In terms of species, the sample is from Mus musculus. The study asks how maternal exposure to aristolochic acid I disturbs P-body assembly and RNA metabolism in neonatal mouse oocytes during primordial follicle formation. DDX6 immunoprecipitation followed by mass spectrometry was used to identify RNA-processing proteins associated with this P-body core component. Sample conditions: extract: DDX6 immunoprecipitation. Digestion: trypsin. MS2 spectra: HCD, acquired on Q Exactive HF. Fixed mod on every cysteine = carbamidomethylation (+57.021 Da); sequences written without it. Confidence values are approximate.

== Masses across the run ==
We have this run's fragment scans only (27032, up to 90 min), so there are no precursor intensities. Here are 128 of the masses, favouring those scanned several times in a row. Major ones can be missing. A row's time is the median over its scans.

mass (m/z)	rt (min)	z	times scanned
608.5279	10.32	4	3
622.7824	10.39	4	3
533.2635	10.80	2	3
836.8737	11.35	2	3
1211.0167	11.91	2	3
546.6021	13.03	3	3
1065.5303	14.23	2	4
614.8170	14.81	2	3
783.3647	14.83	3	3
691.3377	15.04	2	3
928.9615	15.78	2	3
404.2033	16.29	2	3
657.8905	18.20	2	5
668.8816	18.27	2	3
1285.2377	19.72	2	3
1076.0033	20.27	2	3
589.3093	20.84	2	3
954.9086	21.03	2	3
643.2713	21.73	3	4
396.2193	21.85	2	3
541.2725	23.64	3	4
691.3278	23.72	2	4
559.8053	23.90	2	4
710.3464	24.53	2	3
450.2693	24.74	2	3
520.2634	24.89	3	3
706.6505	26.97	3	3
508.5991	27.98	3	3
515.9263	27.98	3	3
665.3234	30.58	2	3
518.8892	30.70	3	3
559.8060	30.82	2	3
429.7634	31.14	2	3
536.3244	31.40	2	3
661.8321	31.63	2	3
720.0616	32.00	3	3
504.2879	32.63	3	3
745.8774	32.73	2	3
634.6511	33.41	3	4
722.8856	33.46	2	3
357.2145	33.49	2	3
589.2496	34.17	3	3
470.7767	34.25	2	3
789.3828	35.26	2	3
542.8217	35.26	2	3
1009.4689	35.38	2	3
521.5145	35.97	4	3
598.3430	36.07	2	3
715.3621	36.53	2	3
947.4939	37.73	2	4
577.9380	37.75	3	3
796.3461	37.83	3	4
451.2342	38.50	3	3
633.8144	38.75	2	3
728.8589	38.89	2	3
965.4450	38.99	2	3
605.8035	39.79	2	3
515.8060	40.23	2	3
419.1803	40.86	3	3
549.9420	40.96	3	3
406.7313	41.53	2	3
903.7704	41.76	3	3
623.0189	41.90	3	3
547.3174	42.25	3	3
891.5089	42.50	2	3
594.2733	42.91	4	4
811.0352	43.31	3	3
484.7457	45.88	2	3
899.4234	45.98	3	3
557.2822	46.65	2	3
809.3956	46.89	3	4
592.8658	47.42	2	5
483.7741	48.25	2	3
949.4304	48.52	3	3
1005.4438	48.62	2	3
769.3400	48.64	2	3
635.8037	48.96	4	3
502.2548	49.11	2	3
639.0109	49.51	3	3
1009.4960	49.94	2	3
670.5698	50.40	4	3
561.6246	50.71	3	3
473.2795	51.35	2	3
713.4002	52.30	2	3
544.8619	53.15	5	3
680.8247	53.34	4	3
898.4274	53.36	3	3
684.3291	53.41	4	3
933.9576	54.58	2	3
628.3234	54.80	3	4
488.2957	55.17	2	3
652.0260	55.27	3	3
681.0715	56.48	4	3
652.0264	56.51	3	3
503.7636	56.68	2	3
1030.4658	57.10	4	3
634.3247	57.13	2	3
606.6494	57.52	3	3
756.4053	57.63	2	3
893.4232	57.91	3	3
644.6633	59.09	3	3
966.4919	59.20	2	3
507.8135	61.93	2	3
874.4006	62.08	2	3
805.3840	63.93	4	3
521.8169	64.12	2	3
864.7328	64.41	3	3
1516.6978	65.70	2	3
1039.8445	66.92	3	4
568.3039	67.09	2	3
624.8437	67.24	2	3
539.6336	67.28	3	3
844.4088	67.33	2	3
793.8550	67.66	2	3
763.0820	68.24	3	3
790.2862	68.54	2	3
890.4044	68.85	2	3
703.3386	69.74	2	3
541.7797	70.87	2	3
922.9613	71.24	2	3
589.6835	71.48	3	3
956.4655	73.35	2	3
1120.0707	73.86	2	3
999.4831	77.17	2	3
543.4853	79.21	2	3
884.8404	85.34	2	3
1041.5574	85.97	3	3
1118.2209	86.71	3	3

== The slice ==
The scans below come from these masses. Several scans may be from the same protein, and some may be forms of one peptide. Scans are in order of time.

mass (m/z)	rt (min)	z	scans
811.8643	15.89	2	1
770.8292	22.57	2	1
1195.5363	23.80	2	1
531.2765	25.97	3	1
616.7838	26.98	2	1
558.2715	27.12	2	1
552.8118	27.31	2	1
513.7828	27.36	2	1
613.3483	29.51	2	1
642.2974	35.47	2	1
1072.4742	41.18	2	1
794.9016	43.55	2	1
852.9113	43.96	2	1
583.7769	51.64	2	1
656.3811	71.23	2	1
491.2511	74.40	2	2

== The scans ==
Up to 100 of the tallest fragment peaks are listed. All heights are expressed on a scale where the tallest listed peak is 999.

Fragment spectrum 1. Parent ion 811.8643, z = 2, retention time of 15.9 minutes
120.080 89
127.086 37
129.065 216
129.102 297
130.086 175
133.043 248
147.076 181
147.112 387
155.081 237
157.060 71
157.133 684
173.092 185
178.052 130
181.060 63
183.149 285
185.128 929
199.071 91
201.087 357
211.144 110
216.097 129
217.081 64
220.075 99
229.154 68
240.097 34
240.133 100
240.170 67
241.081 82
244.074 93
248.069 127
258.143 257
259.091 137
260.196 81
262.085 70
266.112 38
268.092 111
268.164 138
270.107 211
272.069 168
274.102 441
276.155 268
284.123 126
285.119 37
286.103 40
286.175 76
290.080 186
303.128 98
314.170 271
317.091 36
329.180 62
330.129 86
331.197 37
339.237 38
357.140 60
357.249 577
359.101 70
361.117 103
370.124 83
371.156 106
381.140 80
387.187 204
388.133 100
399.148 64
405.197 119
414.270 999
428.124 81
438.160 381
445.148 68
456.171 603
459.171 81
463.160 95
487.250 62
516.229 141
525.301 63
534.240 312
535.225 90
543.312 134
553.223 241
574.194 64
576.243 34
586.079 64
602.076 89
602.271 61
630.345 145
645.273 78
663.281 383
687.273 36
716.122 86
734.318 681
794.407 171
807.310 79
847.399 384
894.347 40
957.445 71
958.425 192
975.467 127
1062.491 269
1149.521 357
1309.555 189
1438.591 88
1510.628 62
Annotated peaks:
ion	m/z
y1	147.112
y2	276.155
y3	405.197
y4	534.240
y5	663.281
y6	734.318
y7	847.399
y8	975.467
y9	1062.491
y10	1149.521
y11	1309.555
y12	1438.591
b2	185.128
b3	314.170
y1-18	129.102
y1-17	130.086
y2-18	258.143
y3-18	387.187
y4-18	516.229
y5-18	645.273
y8-18	957.445
y8-17	958.425
a2	157.133
a3	286.175
int(SSQ-18)	285.119
int(SSQ)	303.128
int(SQL)	329.180
int(AEE)	330.129
int(AEC)	361.117
int(EEE-18)	370.124
int(EEE)	388.133
int(AEEE)	459.171
int(CSSQ)	463.160
imm. C(cam)	133.043
Top hit: IAECSSQLAEEEEK
ID confidence: 99%
From: Myosin-10 (Myh10, Q61879)

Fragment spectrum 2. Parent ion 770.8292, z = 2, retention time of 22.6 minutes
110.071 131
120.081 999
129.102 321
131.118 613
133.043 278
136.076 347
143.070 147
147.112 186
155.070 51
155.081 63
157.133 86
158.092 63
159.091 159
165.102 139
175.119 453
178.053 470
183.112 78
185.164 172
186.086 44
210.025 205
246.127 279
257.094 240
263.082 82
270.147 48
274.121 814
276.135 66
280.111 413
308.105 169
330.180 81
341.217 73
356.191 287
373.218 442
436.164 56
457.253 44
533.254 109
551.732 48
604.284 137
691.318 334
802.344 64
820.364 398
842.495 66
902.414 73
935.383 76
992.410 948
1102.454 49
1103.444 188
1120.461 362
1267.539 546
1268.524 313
Annotated peaks:
ion	m/z
y1	175.119
y3	373.218
y4	533.254
y5	604.284
y6	691.318
y7	820.364
y8	935.383
y9	992.410
y10	1120.461
y11	1267.539
b2	274.121
y1-17	158.092
y3-17	356.191
y7-18	802.344
y10-18	1102.454
y10-17	1103.444
y10-18(2+)	551.732
a2	246.127
int(QG)	186.086
int(FQ)	276.135
int(CF-28)	280.111
int(CF)	308.105
int(CFQ)	436.164
imm. F	120.081
imm. C(cam)	133.043
Top hit: ICFQGDESACPTR
ID confidence: 99%
From: Zinc finger CCHC domain-containing protein 3 (Zcchc3, Q8BPK2)

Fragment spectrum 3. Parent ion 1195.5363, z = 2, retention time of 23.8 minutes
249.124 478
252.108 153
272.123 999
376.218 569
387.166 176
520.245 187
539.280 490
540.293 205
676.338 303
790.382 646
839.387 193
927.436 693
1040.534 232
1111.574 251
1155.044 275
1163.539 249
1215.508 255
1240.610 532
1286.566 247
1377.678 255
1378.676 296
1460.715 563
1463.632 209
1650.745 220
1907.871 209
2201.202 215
Annotated peaks:
ion	m/z
y3	376.218
y4	539.280
y5	676.338
y6	790.382
y7	927.436
y8	1040.534
y9	1111.574
y10	1240.610
y11	1377.678
b3	272.123
b5	520.245
b13	1463.632
y16-64	1907.871
b11-64	1215.508
precursor-64(2+)	1163.539
int(FT)	249.124
int(HN)	252.108
y11 13C	1378.676
Top hit: GDVFTCSVM(+15.99)HEALHNHYTQK
ID confidence: 99%

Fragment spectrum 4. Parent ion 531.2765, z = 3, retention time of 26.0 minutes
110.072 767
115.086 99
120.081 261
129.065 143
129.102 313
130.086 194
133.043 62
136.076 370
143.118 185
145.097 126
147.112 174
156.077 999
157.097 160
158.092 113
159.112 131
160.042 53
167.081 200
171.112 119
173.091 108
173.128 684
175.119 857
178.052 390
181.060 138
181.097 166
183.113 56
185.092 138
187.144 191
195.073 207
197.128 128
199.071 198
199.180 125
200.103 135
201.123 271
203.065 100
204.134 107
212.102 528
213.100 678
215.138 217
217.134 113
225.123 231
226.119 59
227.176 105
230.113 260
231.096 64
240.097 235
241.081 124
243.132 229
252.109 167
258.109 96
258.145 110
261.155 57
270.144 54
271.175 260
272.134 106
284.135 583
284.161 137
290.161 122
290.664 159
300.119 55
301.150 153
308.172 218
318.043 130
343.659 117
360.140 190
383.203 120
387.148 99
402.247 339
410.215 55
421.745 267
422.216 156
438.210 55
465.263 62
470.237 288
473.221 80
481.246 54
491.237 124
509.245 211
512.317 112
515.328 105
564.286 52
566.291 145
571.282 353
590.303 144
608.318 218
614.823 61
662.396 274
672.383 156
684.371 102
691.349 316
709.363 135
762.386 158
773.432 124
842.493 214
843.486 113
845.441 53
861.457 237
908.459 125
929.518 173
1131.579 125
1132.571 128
Annotated peaks:
ion	m/z
y1	156.077
y2	213.100
y3	284.135
y4	383.203
y5	470.237
y6	571.282
y7	684.371
b2	171.112
b3	308.172
b4	422.216
b5	509.245
b6	608.318
b7	709.363
b9	908.459
b3-18	290.161
b5-18	491.237
b6-18	590.303
b7-18	691.349
b8-18	762.386
a2	143.118
int(SVA)	258.145
int(NSV)	301.150
int(VHNS)	438.210
imm. H	110.072
Top hit: AVHNSVTAQLTSVAGH
ID confidence: 99%
From: Zinc finger CCHC domain-containing protein 3 (Zcchc3, Q8BPK2)

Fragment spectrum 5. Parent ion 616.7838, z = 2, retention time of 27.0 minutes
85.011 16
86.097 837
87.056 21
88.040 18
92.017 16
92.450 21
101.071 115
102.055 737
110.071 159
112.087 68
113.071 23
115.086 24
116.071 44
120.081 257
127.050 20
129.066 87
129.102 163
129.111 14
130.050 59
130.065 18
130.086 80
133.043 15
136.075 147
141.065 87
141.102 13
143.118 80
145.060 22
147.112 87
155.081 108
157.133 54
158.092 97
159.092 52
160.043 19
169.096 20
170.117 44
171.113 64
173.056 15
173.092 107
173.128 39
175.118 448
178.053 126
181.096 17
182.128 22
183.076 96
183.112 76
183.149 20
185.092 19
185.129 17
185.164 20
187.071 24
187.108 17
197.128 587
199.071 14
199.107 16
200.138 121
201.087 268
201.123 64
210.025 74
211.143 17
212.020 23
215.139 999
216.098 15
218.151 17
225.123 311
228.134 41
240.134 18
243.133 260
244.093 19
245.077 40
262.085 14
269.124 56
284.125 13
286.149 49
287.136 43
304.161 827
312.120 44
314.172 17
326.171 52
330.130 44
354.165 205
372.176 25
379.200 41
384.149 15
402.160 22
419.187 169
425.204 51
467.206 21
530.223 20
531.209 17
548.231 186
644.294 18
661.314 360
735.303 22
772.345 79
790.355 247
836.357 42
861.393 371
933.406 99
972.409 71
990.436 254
Annotated peaks:
ion	m/z
y1	175.118
y2	304.161
y3	419.187
y4	548.231
y5	661.314
y6	790.355
y7	861.393
y8	990.436
b2	243.133
b3	372.176
y1-17	158.092
y2-18	286.149
y2-17	287.136
y3-17	402.160
y4-18	530.223
y4-17	531.209
y6-18	772.345
b2-18	225.123
b3-18	354.165
b4-18	425.204
a1	102.055
a2	215.139
int(EA-28)	173.092
int(EA-18)	183.076
int(EA)	201.087
int(ED)	245.077
int(EAE-18)	312.120
int(LEA)	314.172
int(EAE)	330.130
imm. L/I	86.097
imm. D	88.040
imm. R-17	112.087
imm. R	129.111
Top hit: ELEAELEDER
ID confidence: 99%
From: Myosin-10 (Myh10, Q61879)

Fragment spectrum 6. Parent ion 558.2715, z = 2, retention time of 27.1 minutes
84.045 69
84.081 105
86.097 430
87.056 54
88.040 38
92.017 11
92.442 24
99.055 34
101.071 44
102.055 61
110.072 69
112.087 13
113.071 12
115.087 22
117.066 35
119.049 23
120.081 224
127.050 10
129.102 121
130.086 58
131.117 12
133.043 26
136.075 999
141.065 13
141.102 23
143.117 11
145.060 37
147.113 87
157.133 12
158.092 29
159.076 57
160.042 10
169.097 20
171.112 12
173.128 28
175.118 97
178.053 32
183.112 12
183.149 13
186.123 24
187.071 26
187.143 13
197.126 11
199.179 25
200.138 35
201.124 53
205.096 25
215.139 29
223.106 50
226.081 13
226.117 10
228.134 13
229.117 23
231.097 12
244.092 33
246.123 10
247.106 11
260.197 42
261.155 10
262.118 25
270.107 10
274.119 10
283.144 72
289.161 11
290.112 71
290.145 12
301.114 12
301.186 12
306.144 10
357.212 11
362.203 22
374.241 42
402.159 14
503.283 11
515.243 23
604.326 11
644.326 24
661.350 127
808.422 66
Annotated peaks:
ion	m/z
y1	147.113
y2	260.197
y3	374.241
y4	503.283
y5	604.326
y6	661.350
y7	808.422
b2	145.060
y1-18	129.102
y1-17	130.086
y3-17	357.212
y6-17	644.326
b2-18	127.050
b3-18	290.112
a2	117.066
int(GT-18)	141.065
int(GT)	159.076
int(NL-28)	200.138
int(FG)	205.096
int(EN-18)	226.081
int(NL)	228.134
int(TE)	231.097
int(EN)	244.092
int(FGT)	306.144
int(GTEN)	402.159
imm. E-18	84.045
imm. K-17	84.081
imm. L/I	86.097
imm. N	87.056
imm. E	102.055
imm. F	120.081
imm. Y	136.075
Top hit: GSYFGTENLK
ID confidence: 99%
From: Nuclear RNA export factor 1 (Nxf1, Q99JX7)

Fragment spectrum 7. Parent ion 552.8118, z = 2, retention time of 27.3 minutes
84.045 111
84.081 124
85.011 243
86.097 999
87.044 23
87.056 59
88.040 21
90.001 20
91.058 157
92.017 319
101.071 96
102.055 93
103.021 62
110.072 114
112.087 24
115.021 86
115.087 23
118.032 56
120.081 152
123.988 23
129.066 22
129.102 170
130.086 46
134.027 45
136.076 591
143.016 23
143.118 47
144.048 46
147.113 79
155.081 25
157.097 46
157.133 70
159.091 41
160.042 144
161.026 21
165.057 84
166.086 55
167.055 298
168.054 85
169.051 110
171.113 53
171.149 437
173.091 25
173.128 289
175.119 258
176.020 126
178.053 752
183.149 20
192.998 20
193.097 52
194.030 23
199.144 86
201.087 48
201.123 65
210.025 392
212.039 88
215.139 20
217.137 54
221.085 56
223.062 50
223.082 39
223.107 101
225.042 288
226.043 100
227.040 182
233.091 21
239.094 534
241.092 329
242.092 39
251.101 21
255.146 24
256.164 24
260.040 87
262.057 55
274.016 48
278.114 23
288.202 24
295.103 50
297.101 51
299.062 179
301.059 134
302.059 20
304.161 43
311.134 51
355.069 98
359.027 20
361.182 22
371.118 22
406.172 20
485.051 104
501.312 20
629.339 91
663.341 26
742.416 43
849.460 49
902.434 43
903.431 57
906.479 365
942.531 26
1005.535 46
Annotated peaks:
ion	m/z
y1	175.119
y2	288.202
y4	501.312
y7	849.460
y8	906.479
y9	1005.535
b2	199.144
b3	256.164
a2	171.149
int(GGY)	278.114
int(GGYQ)	406.172
imm. Q-17	84.045
imm. L/I	86.097
imm. N	87.056
imm. Q	101.071
imm. R-17	112.087
imm. Y	136.076
Top hit: VVGGYQVNIR
ID confidence: 99%
From: Zona pellucida sperm-binding protein 2 (Zp2, P20239)

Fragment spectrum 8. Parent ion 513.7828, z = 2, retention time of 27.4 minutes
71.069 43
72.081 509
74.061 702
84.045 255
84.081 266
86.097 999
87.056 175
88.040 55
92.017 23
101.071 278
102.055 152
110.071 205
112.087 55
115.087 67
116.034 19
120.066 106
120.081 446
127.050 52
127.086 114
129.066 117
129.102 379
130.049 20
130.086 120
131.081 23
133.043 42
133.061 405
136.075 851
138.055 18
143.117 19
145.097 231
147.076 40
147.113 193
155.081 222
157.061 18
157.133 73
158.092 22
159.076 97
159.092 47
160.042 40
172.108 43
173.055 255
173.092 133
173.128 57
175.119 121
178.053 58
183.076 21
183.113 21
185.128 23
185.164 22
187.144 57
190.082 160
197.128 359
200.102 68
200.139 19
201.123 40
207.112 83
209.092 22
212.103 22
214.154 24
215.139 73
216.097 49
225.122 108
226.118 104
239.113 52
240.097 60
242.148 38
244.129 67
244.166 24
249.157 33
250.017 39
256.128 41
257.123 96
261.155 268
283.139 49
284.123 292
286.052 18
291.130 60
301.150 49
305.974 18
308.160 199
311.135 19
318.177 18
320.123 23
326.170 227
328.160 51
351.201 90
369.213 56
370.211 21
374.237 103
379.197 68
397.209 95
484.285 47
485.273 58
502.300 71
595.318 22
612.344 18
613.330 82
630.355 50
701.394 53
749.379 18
Annotated peaks:
ion	m/z
y1	147.113
y2	261.155
y3	374.237
y4	502.300
y5	630.355
y6	701.394
y6(2+)	351.201
b2	225.122
b3	326.170
b4	397.209
y1-18	129.102
y1-17	130.086
y2-17	244.129
y4-18	484.285
y4-17	485.273
y5-17	613.330
b2-18	207.112
b3-18	308.160
b4-18	379.197
b7-17	749.379
a1	84.045
a2	197.128
a4	369.213
int(TAQ-18)	283.139
int(TAQ)	301.150
int(AQQ)	328.160
imm. T	74.061
imm. K-17	84.081
imm. L/I	86.097
imm. N	87.056
imm. Q	101.071
Top hit: (-17.03)-QITAQQINK
ID confidence: 99%
From: Regulator of nonsense transcripts 1 (Upf1, Q9EPU0)

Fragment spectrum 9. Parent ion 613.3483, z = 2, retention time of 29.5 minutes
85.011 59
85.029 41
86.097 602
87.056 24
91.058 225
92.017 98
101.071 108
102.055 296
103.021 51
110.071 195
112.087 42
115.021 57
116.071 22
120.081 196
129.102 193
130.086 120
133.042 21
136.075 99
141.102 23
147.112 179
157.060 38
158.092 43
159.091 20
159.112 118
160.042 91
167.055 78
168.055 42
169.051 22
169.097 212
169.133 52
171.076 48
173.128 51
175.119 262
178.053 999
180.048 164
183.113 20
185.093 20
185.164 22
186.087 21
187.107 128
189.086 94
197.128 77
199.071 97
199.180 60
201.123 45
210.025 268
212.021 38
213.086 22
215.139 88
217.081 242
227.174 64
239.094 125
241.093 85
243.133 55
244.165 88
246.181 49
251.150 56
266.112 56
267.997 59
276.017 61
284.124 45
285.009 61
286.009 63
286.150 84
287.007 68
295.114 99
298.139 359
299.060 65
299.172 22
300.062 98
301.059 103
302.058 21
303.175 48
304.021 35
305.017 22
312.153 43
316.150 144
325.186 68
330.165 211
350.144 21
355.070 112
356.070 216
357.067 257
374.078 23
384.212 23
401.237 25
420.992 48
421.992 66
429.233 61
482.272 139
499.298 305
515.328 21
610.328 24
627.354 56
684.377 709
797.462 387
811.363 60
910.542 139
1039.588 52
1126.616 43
Annotated peaks:
ion	m/z
y1	175.119
y2	303.175
y4	499.298
y5	627.354
y6	684.377
y7	797.462
y8	910.542
y9	1039.588
y10	1126.616
b2	187.107
b3	316.150
b4	429.233
y1-17	158.092
y2-17	286.150
y4-17	482.272
y5-17	610.328
b2-18	169.097
b3-18	298.139
a2	159.112
a4	401.237
int(LGQ)	299.172
int(SEL-18)	312.153
int(QPV)	325.186
int(SEL)	330.165
imm. L/I	86.097
imm. Q	101.071
imm. E	102.055
imm. R-17	112.087
Top hit: VSELLGQPVQR
ID confidence: 90%

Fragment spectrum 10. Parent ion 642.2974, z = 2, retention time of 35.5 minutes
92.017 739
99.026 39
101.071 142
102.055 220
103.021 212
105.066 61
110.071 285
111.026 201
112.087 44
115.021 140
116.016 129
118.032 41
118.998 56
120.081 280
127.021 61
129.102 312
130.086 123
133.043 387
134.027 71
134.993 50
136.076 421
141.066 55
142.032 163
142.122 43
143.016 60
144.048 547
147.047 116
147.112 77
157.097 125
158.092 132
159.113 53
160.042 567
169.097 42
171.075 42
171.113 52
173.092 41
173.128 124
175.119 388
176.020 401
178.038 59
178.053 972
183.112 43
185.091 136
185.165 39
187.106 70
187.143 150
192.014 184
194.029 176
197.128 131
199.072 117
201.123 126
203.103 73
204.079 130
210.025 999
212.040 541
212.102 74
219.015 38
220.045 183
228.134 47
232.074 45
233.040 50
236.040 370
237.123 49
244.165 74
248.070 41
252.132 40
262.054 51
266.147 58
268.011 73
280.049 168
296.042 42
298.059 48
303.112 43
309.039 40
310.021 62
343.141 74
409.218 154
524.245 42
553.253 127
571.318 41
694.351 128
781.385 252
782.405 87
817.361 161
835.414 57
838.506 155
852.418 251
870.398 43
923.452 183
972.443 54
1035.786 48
Annotated peaks: nothing assigned
Top hit: no confident match

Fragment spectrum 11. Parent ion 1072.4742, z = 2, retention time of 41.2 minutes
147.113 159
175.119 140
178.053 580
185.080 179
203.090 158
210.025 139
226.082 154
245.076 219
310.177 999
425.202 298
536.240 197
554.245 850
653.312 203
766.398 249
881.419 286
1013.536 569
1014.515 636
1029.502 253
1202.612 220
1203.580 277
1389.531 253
Annotated peaks:
ion	m/z
y1	147.113
y2	310.177
y3	425.202
y4	554.245
y5	653.312
y6	766.398
y7	881.419
y4-18	536.240
int(ED)	245.076
Top hit: TSQNSELNNM(+15.99)QDLVEDYK
ID confidence: 90%
From: Keratin, type II cytoskeletal 2 epidermal (KRT2, P35908, Homo sapiens) (or a close relative), a common contaminant

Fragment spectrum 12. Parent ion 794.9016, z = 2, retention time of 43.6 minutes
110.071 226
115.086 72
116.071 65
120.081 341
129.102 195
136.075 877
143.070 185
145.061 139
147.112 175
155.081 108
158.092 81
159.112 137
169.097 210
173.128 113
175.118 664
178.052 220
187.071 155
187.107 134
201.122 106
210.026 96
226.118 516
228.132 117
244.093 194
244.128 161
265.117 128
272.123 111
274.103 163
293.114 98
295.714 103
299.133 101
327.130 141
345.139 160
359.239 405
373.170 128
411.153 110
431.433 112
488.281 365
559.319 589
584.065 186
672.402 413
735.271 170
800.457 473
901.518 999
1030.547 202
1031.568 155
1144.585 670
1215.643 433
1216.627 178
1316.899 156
Annotated peaks: nothing assigned
Top hit: no confident match

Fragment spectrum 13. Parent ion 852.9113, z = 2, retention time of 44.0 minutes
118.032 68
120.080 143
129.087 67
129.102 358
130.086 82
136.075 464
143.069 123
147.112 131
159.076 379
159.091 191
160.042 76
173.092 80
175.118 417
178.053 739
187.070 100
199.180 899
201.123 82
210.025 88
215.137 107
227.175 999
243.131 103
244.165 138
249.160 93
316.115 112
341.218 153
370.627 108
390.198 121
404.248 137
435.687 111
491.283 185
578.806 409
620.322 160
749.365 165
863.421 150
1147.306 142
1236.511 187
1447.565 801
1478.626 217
Annotated peaks:
ion	m/z
y1	147.112
y4	404.248
y5	491.283
y6	620.322
y7	749.365
y11	1236.511
y13	1478.626
b2	227.175
y1-18	129.102
y1-17	130.086
a2	199.180
Top hit: LLLEEDENEESGSIK
ID confidence: 99%
From: DnaJ heat shock protein family (Hsp40) member C13 (Dnajc13, D4AFX7)

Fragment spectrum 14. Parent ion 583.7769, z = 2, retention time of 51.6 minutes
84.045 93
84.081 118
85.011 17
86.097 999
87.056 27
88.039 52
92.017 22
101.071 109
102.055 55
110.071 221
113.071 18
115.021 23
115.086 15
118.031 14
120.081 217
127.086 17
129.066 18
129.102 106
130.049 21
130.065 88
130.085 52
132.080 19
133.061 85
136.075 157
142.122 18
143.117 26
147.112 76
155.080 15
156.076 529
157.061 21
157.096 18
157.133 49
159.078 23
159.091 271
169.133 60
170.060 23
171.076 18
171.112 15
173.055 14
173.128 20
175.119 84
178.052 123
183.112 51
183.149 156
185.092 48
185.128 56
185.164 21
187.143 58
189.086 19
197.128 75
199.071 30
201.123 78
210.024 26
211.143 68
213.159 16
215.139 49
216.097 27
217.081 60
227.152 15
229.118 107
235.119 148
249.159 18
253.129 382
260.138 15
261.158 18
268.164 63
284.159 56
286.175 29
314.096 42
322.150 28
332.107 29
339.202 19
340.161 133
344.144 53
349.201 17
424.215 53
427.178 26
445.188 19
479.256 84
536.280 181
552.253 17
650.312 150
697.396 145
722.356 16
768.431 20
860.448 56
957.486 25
Annotated peaks:
ion	m/z
y1	156.076
y2	253.129
y3	340.161
y5	536.280
y6	722.356
b2	229.118
b3	344.144
b4	445.188
y2-18	235.119
y3-18	322.150
b4-18	427.178
a2	201.123
int(SP-28)	157.096
int(PV-28)	169.133
int(SP)	185.092
int(DT-28)	189.086
int(PV)	197.128
int(DT-18)	199.071
int(DT)	217.081
int(PVS)	284.159
int(DDT-18)	314.096
int(DDT)	332.107
imm. L/I	86.097
imm. D	88.039
imm. H	110.071
imm. W	159.091
Top hit: LDDTWPVSPH
ID confidence: 99%
From: HCLS1-associated protein X-1 (Hax1, O35387)

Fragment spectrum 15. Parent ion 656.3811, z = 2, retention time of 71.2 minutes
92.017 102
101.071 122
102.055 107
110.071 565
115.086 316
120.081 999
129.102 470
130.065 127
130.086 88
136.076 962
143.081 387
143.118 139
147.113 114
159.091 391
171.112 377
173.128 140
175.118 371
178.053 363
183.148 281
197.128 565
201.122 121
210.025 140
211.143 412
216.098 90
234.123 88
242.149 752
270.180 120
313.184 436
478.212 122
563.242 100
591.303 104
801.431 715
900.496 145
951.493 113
Annotated peaks:
ion	m/z
y1	147.113
y4	478.212
y5	591.303
y7	801.431
y8	900.496
b2	143.081
b3	242.149
b4	313.184
y1-18	129.102
y1-17	130.086
a2	115.086
int(VAV)	270.180
imm. E	102.055
Top hit: AAVAVVPLLSEDK
ID confidence: 99%
From: Zinc finger CCCH domain-containing protein 11A (Zc3h11a, Q6NZF1)

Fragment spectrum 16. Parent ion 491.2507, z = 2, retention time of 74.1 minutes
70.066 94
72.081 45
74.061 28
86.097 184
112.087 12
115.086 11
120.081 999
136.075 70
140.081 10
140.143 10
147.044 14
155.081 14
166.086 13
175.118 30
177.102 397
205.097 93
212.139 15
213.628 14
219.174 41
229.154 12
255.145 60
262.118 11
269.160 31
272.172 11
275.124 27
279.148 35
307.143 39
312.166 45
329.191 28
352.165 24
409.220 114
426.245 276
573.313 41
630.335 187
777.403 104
Annotated peaks:
ion	m/z
y1	175.118
y2	272.172
y3	329.191
y4	426.245
y4(2+)	213.628
y5	573.313
y6	630.335
y7	777.403
b2	205.097
b3	352.165
y2-17	255.145
y3-17	312.166
y4-17	409.220
a2	177.102
int(PG)	155.081
imm. P	70.066
imm. R-17	112.087
imm. F	120.081
Top hit: GFFGFPGPR
ID confidence: 99%
From: HCLS1-associated protein X-1 (Hax1, O35387)

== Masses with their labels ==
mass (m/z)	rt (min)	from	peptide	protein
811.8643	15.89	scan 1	IAECSSQLAEEEEK	Myh10
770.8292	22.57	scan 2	ICFQGDESACPTR	Zcchc3
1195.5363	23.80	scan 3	GDVFTCSVM(+15.99)HEALHNHYTQK	-
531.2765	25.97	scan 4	AVHNSVTAQLTSVAGH	Zcchc3
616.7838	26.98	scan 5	ELEAELEDER	Myh10
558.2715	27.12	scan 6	GSYFGTENLK	Nxf1
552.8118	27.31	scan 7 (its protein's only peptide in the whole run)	VVGGYQVNIR	Zp2 (rests on one peptide)
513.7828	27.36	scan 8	(-17.03)-QITAQQINK	Upf1
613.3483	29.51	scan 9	VSELLGQPVQR	-
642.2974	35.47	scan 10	unknown	-
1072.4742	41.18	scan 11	TSQNSELNNM(+15.99)QDLVEDYK	KRT2 of Homo sapiens (or a close relative), a contaminant
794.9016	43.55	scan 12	unknown	-
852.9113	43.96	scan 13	LLLEEDENEESGSIK	Dnajc13
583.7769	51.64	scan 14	LDDTWPVSPH	Hax1
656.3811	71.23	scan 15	AAVAVVPLLSEDK	Zc3h11a
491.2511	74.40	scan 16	GFFGFPGPR	Hax1

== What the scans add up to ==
- Scans 1 and 5: 2 peptides of Myosin-10 (Myh10, Q61879). These scans cover residues 1008-1021 and 1600-1609 of its 1976 residues.
- Scans 2 and 4: 2 peptides of Zinc finger CCHC domain-containing protein 3 (Zcchc3, Q8BPK2). These scans cover residues 166-178 and 385-400 of its 400 residues.
- Scans 14 and 16: 2 peptides of HCLS1-associated protein X-1 (Hax1, O35387). These scans cover residues 9-17 and 170-179 of its 280 residues.